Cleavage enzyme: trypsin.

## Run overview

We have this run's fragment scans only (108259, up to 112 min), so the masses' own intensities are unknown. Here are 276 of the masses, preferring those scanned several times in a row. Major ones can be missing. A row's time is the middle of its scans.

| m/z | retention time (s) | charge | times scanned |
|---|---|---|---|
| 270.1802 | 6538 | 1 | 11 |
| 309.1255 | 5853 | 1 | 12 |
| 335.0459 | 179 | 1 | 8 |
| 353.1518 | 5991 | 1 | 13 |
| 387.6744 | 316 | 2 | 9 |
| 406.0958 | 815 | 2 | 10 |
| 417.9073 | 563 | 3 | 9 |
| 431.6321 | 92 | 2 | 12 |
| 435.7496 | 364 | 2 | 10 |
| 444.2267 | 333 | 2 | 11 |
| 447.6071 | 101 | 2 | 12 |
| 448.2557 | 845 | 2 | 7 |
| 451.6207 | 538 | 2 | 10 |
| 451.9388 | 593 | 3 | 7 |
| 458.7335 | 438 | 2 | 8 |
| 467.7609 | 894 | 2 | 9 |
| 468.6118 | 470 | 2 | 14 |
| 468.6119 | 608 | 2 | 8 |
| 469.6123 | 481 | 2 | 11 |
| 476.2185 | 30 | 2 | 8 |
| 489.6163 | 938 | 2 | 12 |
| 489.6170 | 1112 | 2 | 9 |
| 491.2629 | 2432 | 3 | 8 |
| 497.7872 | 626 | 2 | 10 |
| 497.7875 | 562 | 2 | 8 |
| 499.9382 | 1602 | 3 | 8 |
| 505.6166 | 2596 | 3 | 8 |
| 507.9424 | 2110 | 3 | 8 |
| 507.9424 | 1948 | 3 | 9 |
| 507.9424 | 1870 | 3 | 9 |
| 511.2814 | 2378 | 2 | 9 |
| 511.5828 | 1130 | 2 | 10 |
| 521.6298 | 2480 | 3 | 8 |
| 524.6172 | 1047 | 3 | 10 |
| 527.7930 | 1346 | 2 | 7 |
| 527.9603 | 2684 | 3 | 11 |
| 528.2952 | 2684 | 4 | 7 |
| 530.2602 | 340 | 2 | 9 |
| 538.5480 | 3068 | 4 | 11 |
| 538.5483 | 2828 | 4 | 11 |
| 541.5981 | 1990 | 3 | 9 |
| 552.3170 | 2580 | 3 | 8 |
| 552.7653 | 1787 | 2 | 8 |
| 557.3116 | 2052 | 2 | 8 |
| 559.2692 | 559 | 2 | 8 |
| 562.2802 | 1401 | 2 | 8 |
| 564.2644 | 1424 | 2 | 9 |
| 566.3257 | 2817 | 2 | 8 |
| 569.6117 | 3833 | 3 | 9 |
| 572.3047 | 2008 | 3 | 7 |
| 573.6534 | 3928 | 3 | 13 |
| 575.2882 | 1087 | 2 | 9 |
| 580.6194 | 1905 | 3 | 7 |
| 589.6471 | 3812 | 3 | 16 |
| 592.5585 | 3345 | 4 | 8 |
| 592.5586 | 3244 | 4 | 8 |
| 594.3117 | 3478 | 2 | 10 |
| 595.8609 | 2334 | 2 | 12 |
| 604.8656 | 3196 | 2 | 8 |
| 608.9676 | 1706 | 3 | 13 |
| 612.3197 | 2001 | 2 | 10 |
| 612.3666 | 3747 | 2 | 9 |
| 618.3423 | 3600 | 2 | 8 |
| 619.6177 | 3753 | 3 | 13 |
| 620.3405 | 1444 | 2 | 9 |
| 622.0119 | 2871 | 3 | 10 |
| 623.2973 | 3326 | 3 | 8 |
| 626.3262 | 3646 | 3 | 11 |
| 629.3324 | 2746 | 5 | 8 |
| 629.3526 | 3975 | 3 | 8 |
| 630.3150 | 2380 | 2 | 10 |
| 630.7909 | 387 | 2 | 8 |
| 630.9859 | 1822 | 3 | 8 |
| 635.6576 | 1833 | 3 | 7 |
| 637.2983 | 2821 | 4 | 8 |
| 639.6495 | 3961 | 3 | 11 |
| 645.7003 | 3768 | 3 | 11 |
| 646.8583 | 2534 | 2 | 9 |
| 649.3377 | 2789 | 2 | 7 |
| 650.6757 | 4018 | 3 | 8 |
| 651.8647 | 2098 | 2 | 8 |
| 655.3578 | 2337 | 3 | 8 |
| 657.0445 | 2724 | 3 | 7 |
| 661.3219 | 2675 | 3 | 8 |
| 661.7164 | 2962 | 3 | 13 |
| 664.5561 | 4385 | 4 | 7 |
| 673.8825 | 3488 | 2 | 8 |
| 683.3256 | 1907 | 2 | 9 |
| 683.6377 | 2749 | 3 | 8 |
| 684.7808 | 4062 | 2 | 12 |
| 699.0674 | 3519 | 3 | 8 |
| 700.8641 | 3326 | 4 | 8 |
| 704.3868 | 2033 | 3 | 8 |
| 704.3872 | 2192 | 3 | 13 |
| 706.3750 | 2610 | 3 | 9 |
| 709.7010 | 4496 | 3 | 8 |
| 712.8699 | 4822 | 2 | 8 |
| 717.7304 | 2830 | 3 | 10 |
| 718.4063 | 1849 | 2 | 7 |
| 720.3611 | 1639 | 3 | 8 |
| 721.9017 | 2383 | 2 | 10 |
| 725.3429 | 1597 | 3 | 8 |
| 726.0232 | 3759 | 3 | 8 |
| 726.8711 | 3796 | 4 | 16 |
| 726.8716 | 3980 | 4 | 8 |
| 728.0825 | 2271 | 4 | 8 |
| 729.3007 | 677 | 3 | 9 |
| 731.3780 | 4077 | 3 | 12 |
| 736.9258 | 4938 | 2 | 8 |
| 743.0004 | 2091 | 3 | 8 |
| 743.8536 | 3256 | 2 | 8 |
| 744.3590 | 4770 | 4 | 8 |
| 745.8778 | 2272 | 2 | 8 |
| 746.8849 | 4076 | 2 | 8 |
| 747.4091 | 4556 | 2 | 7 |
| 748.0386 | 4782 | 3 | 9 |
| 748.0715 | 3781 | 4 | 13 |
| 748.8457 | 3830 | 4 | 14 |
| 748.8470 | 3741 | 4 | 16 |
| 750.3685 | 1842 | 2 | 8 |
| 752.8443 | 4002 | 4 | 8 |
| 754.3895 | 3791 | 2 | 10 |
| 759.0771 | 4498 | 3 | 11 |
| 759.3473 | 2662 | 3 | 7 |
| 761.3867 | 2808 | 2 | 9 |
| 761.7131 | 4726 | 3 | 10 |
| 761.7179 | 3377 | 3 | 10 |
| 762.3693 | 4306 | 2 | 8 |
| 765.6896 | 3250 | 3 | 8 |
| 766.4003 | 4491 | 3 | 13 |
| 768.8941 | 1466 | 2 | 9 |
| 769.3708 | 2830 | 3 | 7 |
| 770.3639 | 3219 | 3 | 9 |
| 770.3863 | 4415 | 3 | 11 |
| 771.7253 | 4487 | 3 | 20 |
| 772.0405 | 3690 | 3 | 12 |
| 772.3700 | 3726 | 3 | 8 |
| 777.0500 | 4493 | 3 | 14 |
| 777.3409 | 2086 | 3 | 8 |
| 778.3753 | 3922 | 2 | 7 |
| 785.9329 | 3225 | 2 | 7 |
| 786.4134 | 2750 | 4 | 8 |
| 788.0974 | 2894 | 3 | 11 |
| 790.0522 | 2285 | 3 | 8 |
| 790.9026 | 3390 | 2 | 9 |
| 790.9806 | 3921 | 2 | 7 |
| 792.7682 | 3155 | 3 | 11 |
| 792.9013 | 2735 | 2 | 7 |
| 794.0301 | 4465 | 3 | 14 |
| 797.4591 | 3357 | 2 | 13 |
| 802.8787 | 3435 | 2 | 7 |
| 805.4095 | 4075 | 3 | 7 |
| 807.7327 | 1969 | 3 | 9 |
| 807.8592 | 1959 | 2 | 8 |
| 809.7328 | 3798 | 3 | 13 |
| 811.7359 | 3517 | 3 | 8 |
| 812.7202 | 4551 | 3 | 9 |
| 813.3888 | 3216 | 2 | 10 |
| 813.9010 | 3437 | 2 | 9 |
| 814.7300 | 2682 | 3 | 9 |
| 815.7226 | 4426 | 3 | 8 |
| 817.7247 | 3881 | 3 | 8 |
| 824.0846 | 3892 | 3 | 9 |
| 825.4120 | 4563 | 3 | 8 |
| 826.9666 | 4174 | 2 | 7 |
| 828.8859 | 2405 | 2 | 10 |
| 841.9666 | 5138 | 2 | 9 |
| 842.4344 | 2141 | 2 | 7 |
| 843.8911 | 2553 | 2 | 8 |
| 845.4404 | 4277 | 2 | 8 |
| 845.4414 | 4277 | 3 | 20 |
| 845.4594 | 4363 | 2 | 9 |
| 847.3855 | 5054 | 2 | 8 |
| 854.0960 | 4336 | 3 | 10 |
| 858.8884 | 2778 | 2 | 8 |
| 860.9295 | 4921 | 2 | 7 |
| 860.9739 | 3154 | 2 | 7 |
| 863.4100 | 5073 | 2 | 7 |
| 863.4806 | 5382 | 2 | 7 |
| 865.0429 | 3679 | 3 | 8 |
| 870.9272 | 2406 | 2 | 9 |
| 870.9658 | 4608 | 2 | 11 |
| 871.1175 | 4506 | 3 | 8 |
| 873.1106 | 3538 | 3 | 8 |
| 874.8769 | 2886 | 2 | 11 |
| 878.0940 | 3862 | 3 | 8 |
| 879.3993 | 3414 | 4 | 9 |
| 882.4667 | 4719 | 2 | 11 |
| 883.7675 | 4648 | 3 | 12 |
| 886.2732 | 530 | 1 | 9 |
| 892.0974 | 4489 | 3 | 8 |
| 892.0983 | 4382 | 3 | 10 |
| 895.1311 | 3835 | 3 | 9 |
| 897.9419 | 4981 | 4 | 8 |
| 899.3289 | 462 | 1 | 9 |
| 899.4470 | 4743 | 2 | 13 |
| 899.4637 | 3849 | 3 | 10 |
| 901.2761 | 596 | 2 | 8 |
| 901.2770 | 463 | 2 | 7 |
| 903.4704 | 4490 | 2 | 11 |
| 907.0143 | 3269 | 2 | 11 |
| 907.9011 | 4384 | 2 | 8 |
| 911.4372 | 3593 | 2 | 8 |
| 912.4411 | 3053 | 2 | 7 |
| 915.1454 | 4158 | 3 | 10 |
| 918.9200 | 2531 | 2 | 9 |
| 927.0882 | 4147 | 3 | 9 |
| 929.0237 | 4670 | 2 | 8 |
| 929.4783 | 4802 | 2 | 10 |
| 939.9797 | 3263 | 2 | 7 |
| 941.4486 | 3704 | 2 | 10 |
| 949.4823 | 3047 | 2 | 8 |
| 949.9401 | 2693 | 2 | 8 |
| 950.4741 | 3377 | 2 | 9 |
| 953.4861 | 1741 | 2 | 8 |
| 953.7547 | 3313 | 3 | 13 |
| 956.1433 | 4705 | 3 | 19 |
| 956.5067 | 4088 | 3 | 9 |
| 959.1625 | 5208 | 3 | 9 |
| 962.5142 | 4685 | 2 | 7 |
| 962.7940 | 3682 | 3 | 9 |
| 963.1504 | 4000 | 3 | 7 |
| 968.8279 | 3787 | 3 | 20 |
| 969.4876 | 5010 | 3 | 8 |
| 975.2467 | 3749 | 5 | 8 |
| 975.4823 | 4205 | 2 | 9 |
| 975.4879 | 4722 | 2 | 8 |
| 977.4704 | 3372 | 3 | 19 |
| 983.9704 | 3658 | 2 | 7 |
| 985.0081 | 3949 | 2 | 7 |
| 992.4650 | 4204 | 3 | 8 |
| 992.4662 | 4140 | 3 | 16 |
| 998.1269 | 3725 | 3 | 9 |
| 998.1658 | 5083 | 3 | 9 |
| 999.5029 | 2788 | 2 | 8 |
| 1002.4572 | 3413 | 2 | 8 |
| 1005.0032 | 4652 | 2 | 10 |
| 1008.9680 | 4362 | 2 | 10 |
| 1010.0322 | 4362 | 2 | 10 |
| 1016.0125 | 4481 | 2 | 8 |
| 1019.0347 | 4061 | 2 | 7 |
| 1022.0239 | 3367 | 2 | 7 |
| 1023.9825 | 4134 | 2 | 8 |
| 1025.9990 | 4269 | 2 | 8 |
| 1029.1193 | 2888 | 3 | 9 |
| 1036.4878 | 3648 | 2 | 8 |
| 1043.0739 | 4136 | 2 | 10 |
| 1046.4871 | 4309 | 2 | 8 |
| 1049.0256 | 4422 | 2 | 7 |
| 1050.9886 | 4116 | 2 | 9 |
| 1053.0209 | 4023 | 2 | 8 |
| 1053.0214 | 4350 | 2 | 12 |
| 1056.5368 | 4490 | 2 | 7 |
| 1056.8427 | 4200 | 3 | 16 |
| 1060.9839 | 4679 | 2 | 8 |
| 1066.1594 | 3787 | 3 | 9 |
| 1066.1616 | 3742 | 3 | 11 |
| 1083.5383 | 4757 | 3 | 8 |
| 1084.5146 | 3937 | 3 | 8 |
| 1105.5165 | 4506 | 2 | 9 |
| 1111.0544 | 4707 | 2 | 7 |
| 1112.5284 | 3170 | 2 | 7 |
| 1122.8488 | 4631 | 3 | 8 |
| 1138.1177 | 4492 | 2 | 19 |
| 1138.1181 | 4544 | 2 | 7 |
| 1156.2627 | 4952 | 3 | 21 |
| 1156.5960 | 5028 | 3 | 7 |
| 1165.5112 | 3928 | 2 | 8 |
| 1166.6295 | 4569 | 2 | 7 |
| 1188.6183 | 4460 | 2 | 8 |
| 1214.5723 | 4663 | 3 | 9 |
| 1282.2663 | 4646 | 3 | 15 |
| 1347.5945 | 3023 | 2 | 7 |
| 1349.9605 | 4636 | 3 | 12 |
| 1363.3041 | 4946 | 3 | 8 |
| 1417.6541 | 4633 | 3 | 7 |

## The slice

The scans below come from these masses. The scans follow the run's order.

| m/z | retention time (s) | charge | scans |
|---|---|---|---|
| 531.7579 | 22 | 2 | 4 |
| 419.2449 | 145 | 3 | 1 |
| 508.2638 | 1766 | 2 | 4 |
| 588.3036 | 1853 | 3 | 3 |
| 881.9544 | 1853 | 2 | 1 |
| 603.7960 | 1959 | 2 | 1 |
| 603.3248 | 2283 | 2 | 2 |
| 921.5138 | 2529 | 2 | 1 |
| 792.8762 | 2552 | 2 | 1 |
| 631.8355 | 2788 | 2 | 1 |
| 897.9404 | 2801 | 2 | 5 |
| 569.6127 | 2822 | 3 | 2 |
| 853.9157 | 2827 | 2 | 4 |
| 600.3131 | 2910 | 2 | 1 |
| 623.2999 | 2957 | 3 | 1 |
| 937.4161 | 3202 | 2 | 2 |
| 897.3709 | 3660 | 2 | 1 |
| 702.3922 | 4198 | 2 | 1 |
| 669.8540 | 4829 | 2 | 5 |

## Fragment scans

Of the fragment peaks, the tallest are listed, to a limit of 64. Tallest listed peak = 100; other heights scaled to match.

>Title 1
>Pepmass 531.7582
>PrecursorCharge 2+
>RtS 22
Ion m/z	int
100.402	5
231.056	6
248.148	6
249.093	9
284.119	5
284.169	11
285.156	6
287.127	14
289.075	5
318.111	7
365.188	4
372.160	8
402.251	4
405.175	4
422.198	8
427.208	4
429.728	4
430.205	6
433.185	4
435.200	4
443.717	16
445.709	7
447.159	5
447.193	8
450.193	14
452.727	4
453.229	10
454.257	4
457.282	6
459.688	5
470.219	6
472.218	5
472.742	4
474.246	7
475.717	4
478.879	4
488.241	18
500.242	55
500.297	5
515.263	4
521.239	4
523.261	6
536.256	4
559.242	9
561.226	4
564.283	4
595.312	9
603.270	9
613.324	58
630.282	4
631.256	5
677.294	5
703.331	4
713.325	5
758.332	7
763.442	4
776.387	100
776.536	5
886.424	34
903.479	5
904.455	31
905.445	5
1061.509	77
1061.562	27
Annotated peaks:
ion	m/z
y2 +HK	284.169
y4 +SE	500.242
y5 +I	613.324
y6 +Y	776.387
y7 +Q	904.455
y7++	452.727
y8++ +A	488.241
b3 +SAQ	287.127
b4 +Y	450.193
y5-H2O	595.312
y7-H2O	886.424
y7-H2O++	443.717
a4	422.198
Ranking:
1. SAQYISEHK, 99%

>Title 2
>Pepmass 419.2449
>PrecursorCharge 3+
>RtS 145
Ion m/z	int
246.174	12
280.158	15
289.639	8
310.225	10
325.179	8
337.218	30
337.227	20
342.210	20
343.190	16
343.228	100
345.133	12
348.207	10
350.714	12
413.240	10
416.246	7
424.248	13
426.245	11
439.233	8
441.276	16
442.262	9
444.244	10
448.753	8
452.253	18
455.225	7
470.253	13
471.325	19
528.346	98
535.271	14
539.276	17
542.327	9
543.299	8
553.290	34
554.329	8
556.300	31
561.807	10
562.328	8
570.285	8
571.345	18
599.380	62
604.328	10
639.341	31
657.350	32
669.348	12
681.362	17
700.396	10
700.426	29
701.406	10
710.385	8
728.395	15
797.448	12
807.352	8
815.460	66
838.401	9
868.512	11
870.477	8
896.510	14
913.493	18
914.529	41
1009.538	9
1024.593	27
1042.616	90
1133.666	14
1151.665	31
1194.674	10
Annotated peaks:
ion	m/z
y3 +PVK	343.228
y4 +K	471.325
y5 +G	528.346
y6 +A	599.380
y7 +T	700.426
y7++	350.714
y8 +D	815.460
y9 +V	914.529
y10 +K	1042.616
y10+++	348.207
y11++ +V	571.345
b3 +NVK	342.210
b4 +V	441.276
b5 +D	556.300
b6 +T	657.350
b7 +A	728.395
b9 +GK	913.493
y8-H2O	797.448
y9-H2O	896.510
y9-H2O++	448.753
y10-H2O	1024.593
b3-NH3	325.179
b4-NH3	424.248
b5-NH3	539.276
b6-H2O	639.341
b7-H2O	710.385
a7	700.396
precursor-H2O+++	413.240
int. VKVD	442.262
int. KVDT	444.244
Ranking:
1. NVKVDTAGKPVK, 99%

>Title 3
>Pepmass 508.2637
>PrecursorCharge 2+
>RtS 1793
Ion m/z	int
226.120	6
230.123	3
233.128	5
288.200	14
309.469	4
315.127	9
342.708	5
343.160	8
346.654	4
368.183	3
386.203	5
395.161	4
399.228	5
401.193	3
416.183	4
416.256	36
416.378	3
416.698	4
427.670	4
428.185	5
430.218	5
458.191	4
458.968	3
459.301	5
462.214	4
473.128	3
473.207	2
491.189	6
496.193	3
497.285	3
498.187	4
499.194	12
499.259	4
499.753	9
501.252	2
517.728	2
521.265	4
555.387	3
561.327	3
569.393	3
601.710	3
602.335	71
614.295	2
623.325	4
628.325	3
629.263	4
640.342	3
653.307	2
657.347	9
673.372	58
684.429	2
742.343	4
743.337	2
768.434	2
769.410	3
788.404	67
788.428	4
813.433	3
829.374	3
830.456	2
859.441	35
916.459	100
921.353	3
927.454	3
Annotated peaks:
ion	m/z
y2 +LR	288.200
y3 +Q	416.256
y4 +W	602.335
y5 +A	673.372
y6 +D	788.404
y7 +A	859.441
y7++	430.218
y8 +G	916.459
b4	343.160
y3-NH3	399.228
precursor-H2O++	499.259
precursor-NH3++	499.753
int. GADA	315.127
Ranking:
1. VGADAWQLR, 50%
2. VGADAWQIR, 50%

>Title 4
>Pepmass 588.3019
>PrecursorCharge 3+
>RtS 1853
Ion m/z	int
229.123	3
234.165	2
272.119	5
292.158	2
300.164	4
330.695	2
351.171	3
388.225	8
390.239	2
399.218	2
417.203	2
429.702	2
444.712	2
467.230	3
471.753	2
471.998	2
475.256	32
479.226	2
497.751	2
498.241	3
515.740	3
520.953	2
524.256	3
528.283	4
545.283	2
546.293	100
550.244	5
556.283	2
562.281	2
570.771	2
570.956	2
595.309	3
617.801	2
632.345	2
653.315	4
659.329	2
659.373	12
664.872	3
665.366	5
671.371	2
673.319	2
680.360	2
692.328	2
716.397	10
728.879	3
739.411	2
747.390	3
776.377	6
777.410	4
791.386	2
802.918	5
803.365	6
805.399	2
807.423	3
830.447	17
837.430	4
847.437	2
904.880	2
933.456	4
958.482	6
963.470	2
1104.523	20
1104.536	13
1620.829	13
Annotated peaks:
ion	m/z
y4	388.225
y5 +S	475.256
y6 +A	546.293
y7 +I	659.373
y8 +G	716.397
y9 +N	830.447
y10 +Q	958.482
y13++ +KEL	664.872
y15 +EY	1620.829
b3 +AAE	272.119
b6 +YKE	692.328
b7 +L	805.399
b8 +Q	933.456
b8++	467.230
b9++ +N	524.256
b10 +G	1104.536
y2-NH3	229.123
y3-NH3	300.164
y6-H2O	528.283
y16-H2O++	837.430
b9-NH3++	515.740
a7	777.410
int. EYKE	550.244
Ranking:
1. AAEYKELQNGIASAAAR, 99%

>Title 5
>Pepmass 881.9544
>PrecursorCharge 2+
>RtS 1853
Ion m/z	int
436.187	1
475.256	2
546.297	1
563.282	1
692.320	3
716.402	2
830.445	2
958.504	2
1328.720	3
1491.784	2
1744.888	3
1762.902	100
Same neutral mass as scan 4, in a different charge state and at about the same time. Shared peaks include scan 4's b6, y5, y6, y8, y9 and y10.
Annotated peaks:
ion	m/z
y5	475.256
y6 +A	546.297
y8 +GI	716.402
y9 +N	830.445
y10 +Q	958.504
y13 +KEL	1328.720
y14 +Y	1491.784
b5	563.282
b6 +E	692.320
precursor	1762.902
Ranking:
1. AAEYKELQNGIASAAAR, 90%

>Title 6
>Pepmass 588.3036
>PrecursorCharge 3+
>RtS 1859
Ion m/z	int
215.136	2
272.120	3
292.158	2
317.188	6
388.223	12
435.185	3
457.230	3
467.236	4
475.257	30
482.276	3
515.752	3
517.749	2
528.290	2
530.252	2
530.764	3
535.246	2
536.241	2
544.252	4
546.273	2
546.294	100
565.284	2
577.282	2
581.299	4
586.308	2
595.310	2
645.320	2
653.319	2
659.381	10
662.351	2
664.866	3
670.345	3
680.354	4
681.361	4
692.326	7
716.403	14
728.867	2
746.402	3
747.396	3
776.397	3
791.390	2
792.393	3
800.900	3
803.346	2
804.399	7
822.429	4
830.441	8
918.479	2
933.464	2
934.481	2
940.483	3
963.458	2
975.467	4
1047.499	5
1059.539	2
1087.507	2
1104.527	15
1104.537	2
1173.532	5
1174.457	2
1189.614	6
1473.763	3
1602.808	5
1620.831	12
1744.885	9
The same precursor as scan 4 and at about the same time. Shared peaks include that scan's y4, y5, y6, y7, y8, y9, y13++ and y15.
Annotated peaks:
ion	m/z
y3 +AAR	317.188
y4 +A	388.223
y5 +S	475.257
y6 +A	546.294
y7 +I	659.381
y8 +G	716.403
y9 +N	830.441
y13++	664.866
y14++ +Y	746.402
y15 +E	1620.831
b3 +AAE	272.120
b4 +Y	435.185
b6 +KE	692.326
b8 +LQ	933.464
b8++	467.236
b9 +N	1047.499
b10 +G	1104.527
y6-H2O	528.290
y10-H2O	940.483
y14-H2O	1473.763
y15-H2O	1602.808
b9-NH3++	515.752
b10-NH3	1087.507
b10-NH3++	544.252
Ranking:
1. AAEYKELQNGIASAAAR, 99%

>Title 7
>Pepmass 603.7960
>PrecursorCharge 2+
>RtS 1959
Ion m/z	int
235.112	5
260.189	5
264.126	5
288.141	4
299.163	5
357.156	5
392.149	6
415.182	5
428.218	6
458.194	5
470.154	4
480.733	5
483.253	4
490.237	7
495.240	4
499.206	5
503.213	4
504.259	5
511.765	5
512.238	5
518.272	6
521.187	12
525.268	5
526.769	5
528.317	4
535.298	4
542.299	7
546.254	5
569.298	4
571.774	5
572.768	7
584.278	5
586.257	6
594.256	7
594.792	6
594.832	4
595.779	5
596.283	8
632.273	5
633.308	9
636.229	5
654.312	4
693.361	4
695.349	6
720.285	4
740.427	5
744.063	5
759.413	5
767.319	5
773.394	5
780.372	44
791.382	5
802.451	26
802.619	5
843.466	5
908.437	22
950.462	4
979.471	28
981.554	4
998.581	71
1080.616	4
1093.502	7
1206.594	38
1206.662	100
Annotated peaks:
ion	m/z
y4	504.259
y5 +E	633.308
y6 +F	780.372
y7 +Q	908.437
y8 +A	979.471
y8++	490.237
y9 +N	1093.502
precursor-H2O++	594.792
precursor	1206.594
int. FEDE	521.187
Ranking:
1. INAQFEDELK, 95%

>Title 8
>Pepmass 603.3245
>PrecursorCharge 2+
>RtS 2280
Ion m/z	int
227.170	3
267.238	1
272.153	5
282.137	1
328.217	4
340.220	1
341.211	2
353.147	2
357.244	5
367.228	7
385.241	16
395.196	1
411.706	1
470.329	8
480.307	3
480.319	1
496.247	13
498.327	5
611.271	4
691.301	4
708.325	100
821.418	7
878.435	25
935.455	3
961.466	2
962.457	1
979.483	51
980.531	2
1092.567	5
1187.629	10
Annotated peaks:
ion	m/z
y3 +YGR	395.196
y4 +T	496.247
y5 +D	611.271
y6 +P	708.325
y7 +L	821.418
y8 +G	878.435
y9 +T	979.483
y10 +L	1092.567
b2 +IL	227.170
b3 +T	328.217
b4 +G	385.241
b5 +L	498.327
y6-NH3	691.301
y9-H2O	961.466
y9-NH3	962.457
b4-H2O	367.228
b5-H2O	480.319
a4	357.244
a5	470.329
Ranking:
1. ILTGLPDTYGR, 99%

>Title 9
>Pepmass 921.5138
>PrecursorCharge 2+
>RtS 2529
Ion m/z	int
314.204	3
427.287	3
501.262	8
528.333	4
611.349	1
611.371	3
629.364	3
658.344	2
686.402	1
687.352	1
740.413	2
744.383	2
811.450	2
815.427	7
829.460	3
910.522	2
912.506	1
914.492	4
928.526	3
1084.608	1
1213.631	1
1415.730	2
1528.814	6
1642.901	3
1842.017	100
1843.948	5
Annotated peaks:
ion	m/z
y4	501.262
y5 +K	629.364
y6 +D	744.383
y7 +A	815.427
y8 +V	914.492
y10 +AV	1084.608
y11 +E	1213.631
y13 +TT	1415.730
y14 +L	1528.814
b3 +SLI	314.204
b4 +L	427.287
b5 +T	528.333
b8 +TEA	829.460
b9 +V	928.526
y5-H2O	611.349
b6-H2O	611.371
b7-H2O	740.413
b8-H2O	811.450
b9-H2O	910.522
precursor-H2O++	912.506
precursor	1842.017
Ranking:
1. SLILTTEAVVADKPEQK, 99%

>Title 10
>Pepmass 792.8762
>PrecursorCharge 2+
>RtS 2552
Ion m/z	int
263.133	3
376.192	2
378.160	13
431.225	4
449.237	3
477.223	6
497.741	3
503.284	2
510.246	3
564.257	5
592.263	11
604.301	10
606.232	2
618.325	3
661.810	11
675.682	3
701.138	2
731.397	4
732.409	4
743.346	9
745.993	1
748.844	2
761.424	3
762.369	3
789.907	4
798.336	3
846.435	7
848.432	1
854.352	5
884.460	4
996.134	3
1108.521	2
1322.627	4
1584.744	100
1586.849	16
Annotated peaks:
ion	m/z
y4	503.284
y5 +D	618.325
y6 +L	731.397
y7 +D	846.435
y9 +DF	1108.521
y10++ +V	604.301
y11 +D	1322.627
y11++	661.810
y12++ +Y	743.346
b3 +VYD	378.160
b5 +VD	592.263
b7 +FD	854.352
precursor	1584.744
Ranking:
1. VYDVDFDLDKEAR, 99%

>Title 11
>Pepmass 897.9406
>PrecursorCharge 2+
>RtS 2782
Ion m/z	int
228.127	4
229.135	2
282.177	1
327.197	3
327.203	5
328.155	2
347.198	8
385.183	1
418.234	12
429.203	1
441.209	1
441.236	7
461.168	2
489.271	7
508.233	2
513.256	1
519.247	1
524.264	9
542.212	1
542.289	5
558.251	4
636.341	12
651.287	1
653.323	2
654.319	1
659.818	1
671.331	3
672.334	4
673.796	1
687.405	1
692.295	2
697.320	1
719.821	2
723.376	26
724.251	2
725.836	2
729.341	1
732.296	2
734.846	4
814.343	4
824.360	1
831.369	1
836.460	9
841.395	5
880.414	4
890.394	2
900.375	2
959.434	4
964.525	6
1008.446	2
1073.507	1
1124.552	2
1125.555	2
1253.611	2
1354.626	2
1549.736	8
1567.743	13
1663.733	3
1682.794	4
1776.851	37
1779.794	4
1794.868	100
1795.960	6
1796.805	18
Annotated peaks:
ion	m/z
y3 +ATR	347.198
y4 +A	418.234
y5 +A	489.271
y6 +F	636.341
y7 +S	723.376
y8 +L	836.460
y9 +Q	964.525
y10 +C(cam)	1124.552
y11 +E	1253.611
y12 +T	1354.626
y13++ +N	734.846
y14 +V	1567.743
y15++ +N	841.395
b3 +INV	327.203
b5 +NT	542.289
b6 +E	671.331
b7 +C(cam)	831.369
b8 +Q	959.434
y13-H2O++	725.836
y14-H2O	1549.736
b6-H2O	653.323
b6-NH3	654.319
b7-NH3	814.343
precursor	1794.868
y10 iso1	1125.555
Ranking:
1. INVNTEC(cam)QLSFAAATR, 99%

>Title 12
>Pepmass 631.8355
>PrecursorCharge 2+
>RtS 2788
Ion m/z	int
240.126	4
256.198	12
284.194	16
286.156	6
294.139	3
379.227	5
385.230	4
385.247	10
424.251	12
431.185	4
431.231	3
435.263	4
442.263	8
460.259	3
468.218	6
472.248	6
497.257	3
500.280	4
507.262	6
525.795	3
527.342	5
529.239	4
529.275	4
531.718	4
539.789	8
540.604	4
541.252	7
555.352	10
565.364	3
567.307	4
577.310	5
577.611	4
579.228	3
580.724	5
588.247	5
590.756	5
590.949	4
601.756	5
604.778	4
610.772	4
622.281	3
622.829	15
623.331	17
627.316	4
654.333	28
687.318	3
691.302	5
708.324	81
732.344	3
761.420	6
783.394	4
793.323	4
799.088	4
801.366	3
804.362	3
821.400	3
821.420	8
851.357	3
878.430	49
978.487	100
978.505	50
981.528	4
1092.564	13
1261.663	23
Relative to scan 8, this peptide measures about 57.02 Da heavier. Recurring here: that scan's y6, y7, y8 and y10. Moved by the same mass: that scan's b2 to 284.194, b3 to 385.247, b4 to 442.263, b5 to 555.352.
Annotated peaks:
ion	m/z
y6	708.324
y7 +L	821.420
y8 +G	878.430
y10 +LT	1092.564
b2 +(cam)-IL	284.194
b3 +T	385.247
b4 +G	442.263
b5 +L	555.352
y6-NH3	691.302
b4-H2O	424.251
a2	256.198
precursor-H2O++	622.829
precursor-NH3++	623.331
Ranking:
1. (cam)-ILTGLPDTYGR, 85%

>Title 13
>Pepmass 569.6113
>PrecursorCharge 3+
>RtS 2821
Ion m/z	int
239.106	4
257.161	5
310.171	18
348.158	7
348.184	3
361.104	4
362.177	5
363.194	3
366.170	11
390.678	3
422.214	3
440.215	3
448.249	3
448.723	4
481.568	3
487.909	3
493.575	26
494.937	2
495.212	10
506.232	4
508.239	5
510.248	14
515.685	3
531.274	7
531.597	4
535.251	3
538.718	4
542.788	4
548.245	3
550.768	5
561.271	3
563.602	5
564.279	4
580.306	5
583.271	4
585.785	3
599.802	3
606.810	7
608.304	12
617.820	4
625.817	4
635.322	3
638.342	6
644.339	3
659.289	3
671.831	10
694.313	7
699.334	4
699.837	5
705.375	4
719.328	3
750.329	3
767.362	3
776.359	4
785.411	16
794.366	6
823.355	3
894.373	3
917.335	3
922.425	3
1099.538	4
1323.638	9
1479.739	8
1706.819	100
Annotated peaks:
ion	m/z
y2 +YK	310.171
y4 +AE	510.248
y5 +K	638.342
y6 +F	785.411
y9 +ADQ	1099.538
y10++ +L	606.810
y12+++ +HE	493.575
b3 +DLH	366.170
b4 +E	495.212
b5 +L	608.304
b7 +AD	794.366
b8 +Q	922.425
b9++ +F	535.251
b12++ +KAE	699.334
y7-NH3++	448.723
y8-NH3++	506.232
y11-H2O	1323.638
b3-H2O	348.158
b4-H2O++	239.106
b7-H2O	776.359
b11-H2O++	625.817
a5	580.306
precursor-H2O+++	563.602
precursor	1706.819
b12++ iso1	699.837
Ranking:
1. DLHELADQFKAEYK, 99%

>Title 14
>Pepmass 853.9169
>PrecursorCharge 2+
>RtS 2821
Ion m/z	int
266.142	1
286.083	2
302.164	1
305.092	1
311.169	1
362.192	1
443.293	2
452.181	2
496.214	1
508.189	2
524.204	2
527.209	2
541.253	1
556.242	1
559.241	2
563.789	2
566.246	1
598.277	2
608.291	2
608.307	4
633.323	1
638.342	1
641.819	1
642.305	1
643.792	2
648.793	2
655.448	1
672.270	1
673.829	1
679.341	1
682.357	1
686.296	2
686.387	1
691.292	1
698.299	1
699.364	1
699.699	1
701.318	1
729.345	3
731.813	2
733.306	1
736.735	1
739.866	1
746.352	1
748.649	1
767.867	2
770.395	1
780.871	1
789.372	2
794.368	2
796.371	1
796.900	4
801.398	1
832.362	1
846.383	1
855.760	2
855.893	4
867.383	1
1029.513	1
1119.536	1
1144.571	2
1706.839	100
Annotated peaks:
ion	m/z
y12++	739.866
b5	608.307
b6 +A	679.341
b7 +D	794.368
b13++	780.871
precursor	1706.839
Ranking:
1. DLHELADQFKAEYK, 85%

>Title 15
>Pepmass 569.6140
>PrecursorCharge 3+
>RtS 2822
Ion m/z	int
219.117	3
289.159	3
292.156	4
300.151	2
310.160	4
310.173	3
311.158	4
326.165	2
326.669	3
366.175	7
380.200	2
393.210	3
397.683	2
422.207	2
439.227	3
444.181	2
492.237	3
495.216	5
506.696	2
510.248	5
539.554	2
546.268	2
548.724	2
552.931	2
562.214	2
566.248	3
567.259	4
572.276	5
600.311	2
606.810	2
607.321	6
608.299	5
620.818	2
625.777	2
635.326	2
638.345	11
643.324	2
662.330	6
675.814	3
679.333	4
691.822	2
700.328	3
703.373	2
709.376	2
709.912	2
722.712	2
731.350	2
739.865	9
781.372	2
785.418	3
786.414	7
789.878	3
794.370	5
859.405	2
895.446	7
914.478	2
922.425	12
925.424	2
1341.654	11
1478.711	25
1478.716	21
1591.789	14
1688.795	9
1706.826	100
The same neutral mass as scan 14, in a different charge state and at about the same time. Shared peaks include scan 14's b5, b6, b7 and y12++.
Annotated peaks:
ion	m/z
y2 +YK	310.173
y4 +AE	510.248
y5 +K	638.345
y6 +F	785.418
y6++	393.210
y10++	606.810
y11 +E	1341.654
y12 +H	1478.716
y12++	739.865
y13 +L	1591.789
b3 +DLH	366.175
b4 +E	495.216
b5 +L	608.299
b6 +A	679.333
b7 +D	794.370
b7++	397.683
b8 +Q	922.425
y4-H2O	492.237
y5-NH3++	311.158
y7-H2O	895.446
y11-H2O++	662.330
y12-NH3++	731.350
precursor	1706.826
int. LAD	300.151
Ranking:
1. DLHELADQFKAEYK, 99%

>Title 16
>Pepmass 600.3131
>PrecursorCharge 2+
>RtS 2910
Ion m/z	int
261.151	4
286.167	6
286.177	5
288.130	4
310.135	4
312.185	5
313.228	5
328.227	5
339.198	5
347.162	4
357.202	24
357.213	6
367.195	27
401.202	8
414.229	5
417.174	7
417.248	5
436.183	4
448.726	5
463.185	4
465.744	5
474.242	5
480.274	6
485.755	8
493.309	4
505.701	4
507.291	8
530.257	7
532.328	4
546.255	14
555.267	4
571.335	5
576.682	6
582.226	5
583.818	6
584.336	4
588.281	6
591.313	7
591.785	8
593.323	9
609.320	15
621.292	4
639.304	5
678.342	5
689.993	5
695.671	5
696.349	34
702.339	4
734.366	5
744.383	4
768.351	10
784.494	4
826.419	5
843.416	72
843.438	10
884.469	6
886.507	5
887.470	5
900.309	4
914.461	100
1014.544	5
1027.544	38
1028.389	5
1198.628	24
Annotated peaks:
ion	m/z
y3 +YGK	367.195
y4 +L	480.274
y5 +E	609.320
y6 +S	696.349
y7 +F	843.416
y8 +A	914.461
y9 +I	1027.544
b3 +TAI	286.177
b4 +A	357.213
b6 +FS	591.313
y6-H2O	678.342
y8-H2O++	448.726
b4-H2O	339.198
b7-H2O	702.339
Ranking:
1. TAIAFSELYGK, 99%

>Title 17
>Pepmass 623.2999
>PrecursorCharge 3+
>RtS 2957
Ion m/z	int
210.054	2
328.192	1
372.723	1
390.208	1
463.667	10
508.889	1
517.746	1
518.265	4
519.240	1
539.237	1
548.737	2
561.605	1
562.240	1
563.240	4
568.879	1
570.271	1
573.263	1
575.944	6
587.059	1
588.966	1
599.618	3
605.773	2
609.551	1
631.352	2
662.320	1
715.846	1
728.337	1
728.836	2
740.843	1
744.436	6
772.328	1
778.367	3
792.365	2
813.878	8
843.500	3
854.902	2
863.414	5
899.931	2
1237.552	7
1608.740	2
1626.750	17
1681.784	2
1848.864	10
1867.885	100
Annotated peaks:
ion	m/z
y3 +NEK	390.208
y6 +LGA	631.352
y13	1626.750
y13++	813.878
y12-NH3++	740.843
y13-H2O	1608.740
Ranking:
1. LKEM(ox)FWRDDLGANEK, 60%

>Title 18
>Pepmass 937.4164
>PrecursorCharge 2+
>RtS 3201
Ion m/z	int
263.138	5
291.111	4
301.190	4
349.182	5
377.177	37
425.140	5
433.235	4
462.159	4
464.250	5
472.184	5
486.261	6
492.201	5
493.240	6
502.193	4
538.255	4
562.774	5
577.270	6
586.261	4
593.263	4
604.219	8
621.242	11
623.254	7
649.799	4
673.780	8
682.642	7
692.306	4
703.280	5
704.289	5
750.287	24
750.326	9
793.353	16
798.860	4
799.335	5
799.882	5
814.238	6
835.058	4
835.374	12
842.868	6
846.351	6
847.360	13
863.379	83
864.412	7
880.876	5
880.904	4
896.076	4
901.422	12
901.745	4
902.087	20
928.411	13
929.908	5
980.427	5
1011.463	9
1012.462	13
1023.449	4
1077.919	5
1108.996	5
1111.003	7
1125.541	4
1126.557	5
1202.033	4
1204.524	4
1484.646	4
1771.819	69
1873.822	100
Annotated peaks:
ion	m/z
y5	577.270
y6 +D	692.306
y7 +T	793.353
y9 +FA	1011.463
y10++ +I	562.774
y14++	798.860
b3 +NYV	377.177
b4 +D	492.201
b5 +E	621.242
b6 +E	750.287
b7 +I	863.379
y8-NH3	847.360
b5-NH3	604.219
b7-NH3	846.351
a3	349.182
a7	835.374
precursor-H2O++	928.411
precursor	1873.822
Ranking:
1. NYVDEEIFATDDTVDK, 99%

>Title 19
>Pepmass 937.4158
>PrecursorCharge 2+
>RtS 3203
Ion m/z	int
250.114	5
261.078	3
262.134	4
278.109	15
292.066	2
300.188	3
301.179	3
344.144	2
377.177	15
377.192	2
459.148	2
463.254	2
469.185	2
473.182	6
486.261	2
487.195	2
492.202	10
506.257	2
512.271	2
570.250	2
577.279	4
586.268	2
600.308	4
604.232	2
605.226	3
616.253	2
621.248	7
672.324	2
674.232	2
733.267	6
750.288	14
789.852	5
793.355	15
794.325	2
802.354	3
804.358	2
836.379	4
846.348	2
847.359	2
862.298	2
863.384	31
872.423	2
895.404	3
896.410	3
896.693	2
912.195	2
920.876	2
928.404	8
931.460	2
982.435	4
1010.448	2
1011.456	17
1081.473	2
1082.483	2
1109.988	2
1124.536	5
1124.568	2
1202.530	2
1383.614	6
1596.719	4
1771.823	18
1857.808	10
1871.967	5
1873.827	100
Same precursor as scan 18 and at about the same time. Shared peaks include scan 18's b3, b4, b5, b6, b7, y5, y7 and y9.
Annotated peaks:
ion	m/z
y2 +DK	262.134
y5 +DTV	577.279
y7 +TD	793.355
y9 +FA	1011.456
y10 +I	1124.536
y14	1596.719
b2 +NY	278.109
b3 +V	377.177
b4 +D	492.202
b5 +E	621.248
b6 +E	750.288
b7 +I	863.384
b8 +F	1010.448
b9 +A	1081.473
y8-NH3	847.359
y14-H2O++	789.852
b5-NH3	604.232
b6-NH3	733.267
b7-NH3	846.348
a2	250.114
precursor-H2O++	928.404
precursor	1873.827
int. VDE	344.144
int. VDEE	473.182
b9 iso1	1082.483
Ranking:
1. NYVDEEIFATDDTVDK, 99%

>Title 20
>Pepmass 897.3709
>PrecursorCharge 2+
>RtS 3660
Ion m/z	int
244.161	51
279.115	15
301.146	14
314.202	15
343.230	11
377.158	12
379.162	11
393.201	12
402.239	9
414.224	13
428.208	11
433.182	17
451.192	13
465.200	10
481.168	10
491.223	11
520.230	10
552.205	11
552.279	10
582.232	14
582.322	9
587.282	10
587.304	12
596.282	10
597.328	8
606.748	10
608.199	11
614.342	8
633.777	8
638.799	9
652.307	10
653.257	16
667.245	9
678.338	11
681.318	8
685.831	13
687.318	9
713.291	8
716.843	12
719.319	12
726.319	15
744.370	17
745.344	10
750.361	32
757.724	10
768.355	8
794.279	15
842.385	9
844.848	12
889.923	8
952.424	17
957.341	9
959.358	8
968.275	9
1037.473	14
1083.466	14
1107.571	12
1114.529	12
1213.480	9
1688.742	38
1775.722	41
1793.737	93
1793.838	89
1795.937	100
Annotated peaks:
ion	m/z
y2 +PK	244.161
y3 +V	343.230
y5 +DE	587.304
y6 +Y	750.361
y8 +DS	952.424
y9 +M	1083.466
y10++ +E	606.748
b4	451.192
b5 +M	582.232
b8 +EMD	957.341
b4-H2O	433.182
Ranking:
1. AMFTMEMDSYDEVPK, 99%

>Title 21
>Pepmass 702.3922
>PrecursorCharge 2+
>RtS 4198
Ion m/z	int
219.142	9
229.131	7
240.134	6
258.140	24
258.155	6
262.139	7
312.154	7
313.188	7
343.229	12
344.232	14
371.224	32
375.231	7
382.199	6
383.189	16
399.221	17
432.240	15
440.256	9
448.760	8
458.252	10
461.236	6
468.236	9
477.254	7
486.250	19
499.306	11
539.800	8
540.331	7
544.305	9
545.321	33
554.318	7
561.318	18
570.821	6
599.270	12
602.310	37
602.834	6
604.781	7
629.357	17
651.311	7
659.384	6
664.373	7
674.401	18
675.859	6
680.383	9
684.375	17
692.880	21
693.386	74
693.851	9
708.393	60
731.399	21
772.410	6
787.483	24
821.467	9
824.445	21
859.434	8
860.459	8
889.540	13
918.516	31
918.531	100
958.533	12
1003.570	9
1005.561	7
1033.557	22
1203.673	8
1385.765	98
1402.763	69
Annotated peaks:
ion	m/z
y2 +DK	262.139
y3 +I	375.231
y4 +G	432.240
y5 +L	545.321
y6 +Y	708.393
y7 +I	821.467
y8 +P	918.531
y9 +D	1033.557
y11 +GL	1203.673
b4	371.224
b5 +D	486.250
b3-H2O	240.134
b5-H2O	468.236
precursor-H2O++	693.386
int. GLDP	383.189
int. LGLD	399.221
Ranking:
1. SLGLDPIYLGIDK, 99%

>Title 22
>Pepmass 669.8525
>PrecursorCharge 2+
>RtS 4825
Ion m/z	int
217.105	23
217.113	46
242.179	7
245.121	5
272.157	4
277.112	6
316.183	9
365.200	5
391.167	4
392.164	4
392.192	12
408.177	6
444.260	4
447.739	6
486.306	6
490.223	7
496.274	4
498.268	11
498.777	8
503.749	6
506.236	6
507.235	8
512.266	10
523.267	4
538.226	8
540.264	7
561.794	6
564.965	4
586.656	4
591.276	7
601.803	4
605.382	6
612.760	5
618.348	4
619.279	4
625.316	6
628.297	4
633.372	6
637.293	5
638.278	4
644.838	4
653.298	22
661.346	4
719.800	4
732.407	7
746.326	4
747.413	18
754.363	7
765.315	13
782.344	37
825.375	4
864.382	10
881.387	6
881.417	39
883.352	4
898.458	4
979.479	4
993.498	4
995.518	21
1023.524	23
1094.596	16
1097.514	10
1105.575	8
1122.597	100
Annotated peaks:
ion	m/z
y2 +PT	217.113
y3 +V	316.183
y9	1097.514
b4	486.306
b5 +F	633.372
b6 +N	747.413
b7++ +F	447.739
b8 +E	1023.524
b8++	512.266
b9 +V	1122.597
b9++	561.794
b6-H2O++	365.200
b8-NH3++	503.749
b9-NH3	1105.575
b10-NH3++	601.803
a9	1094.596
precursor-NH3++	661.346
int. PFF	392.192
int. NFEV	490.223
int. PFFN	506.236
int. FNFE	538.226
int. PFFNFE	782.344
Ranking:
1. KIPFFNFEVPT, 99%

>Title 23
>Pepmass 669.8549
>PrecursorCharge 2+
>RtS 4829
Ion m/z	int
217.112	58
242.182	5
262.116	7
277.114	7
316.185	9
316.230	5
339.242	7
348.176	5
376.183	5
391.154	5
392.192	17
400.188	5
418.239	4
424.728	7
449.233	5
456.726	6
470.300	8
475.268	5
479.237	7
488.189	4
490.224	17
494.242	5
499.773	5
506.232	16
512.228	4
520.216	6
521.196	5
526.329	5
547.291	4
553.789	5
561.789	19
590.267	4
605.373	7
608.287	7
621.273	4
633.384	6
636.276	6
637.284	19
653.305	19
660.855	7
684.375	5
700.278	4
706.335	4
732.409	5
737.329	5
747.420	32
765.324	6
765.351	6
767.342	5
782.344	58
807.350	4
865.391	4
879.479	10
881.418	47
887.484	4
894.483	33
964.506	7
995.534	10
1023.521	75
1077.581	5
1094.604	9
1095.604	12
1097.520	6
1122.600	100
Same precursor as scan 22 and at about the same time. Recurring here: that scan's b5, b6, b8, b9, y3 and y9.
Annotated peaks:
ion	m/z
y3 +VPT	316.185
y6 +NFE	706.335
y9 +PFF	1097.520
b2 +KI	242.182
b3 +P	339.242
b5 +FF	633.384
b6 +N	747.420
b7 +F	894.483
b8 +E	1023.521
b9 +V	1122.600
a8	995.534
a9	1094.604
precursor-H2O++	660.855
int. FEV	376.183
int. PFF	392.192
int. NFEV	490.224
int. PFFNF	653.305
int. PFFNFE	782.344
Ranking:
1. KIPFFNFEVPT, 98%

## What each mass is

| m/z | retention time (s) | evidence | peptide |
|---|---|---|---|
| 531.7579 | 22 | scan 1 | SAQYISEHK |
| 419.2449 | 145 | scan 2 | NVKVDTAGKPVK |
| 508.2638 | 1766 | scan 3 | VGADAWQLR (I or L uncertain) |
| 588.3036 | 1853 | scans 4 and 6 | AAEYKELQNGIASAAAR |
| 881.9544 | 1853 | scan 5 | AAEYKELQNGIASAAAR |
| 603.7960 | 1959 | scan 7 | INAQFEDELK |
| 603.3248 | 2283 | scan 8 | ILTGLPDTYGR |
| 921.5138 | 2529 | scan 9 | SLILTTEAVVADKPEQK |
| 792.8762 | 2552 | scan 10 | VYDVDFDLDKEAR |
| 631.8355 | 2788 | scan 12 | (cam)-ILTGLPDTYGR |
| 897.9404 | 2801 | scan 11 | INVNTEC(cam)QLSFAAATR |
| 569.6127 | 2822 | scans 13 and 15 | DLHELADQFKAEYK |
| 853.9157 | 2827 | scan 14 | DLHELADQFKAEYK |
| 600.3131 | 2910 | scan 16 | TAIAFSELYGK |
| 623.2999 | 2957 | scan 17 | LKEM(ox)FWRDDLGANEK (uncertain) |
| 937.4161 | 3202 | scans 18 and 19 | NYVDEEIFATDDTVDK |
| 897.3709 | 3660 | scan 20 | AMFTMEMDSYDEVPK |
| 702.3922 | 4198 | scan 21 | SLGLDPIYLGIDK |
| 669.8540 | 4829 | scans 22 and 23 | KIPFFNFEVPT |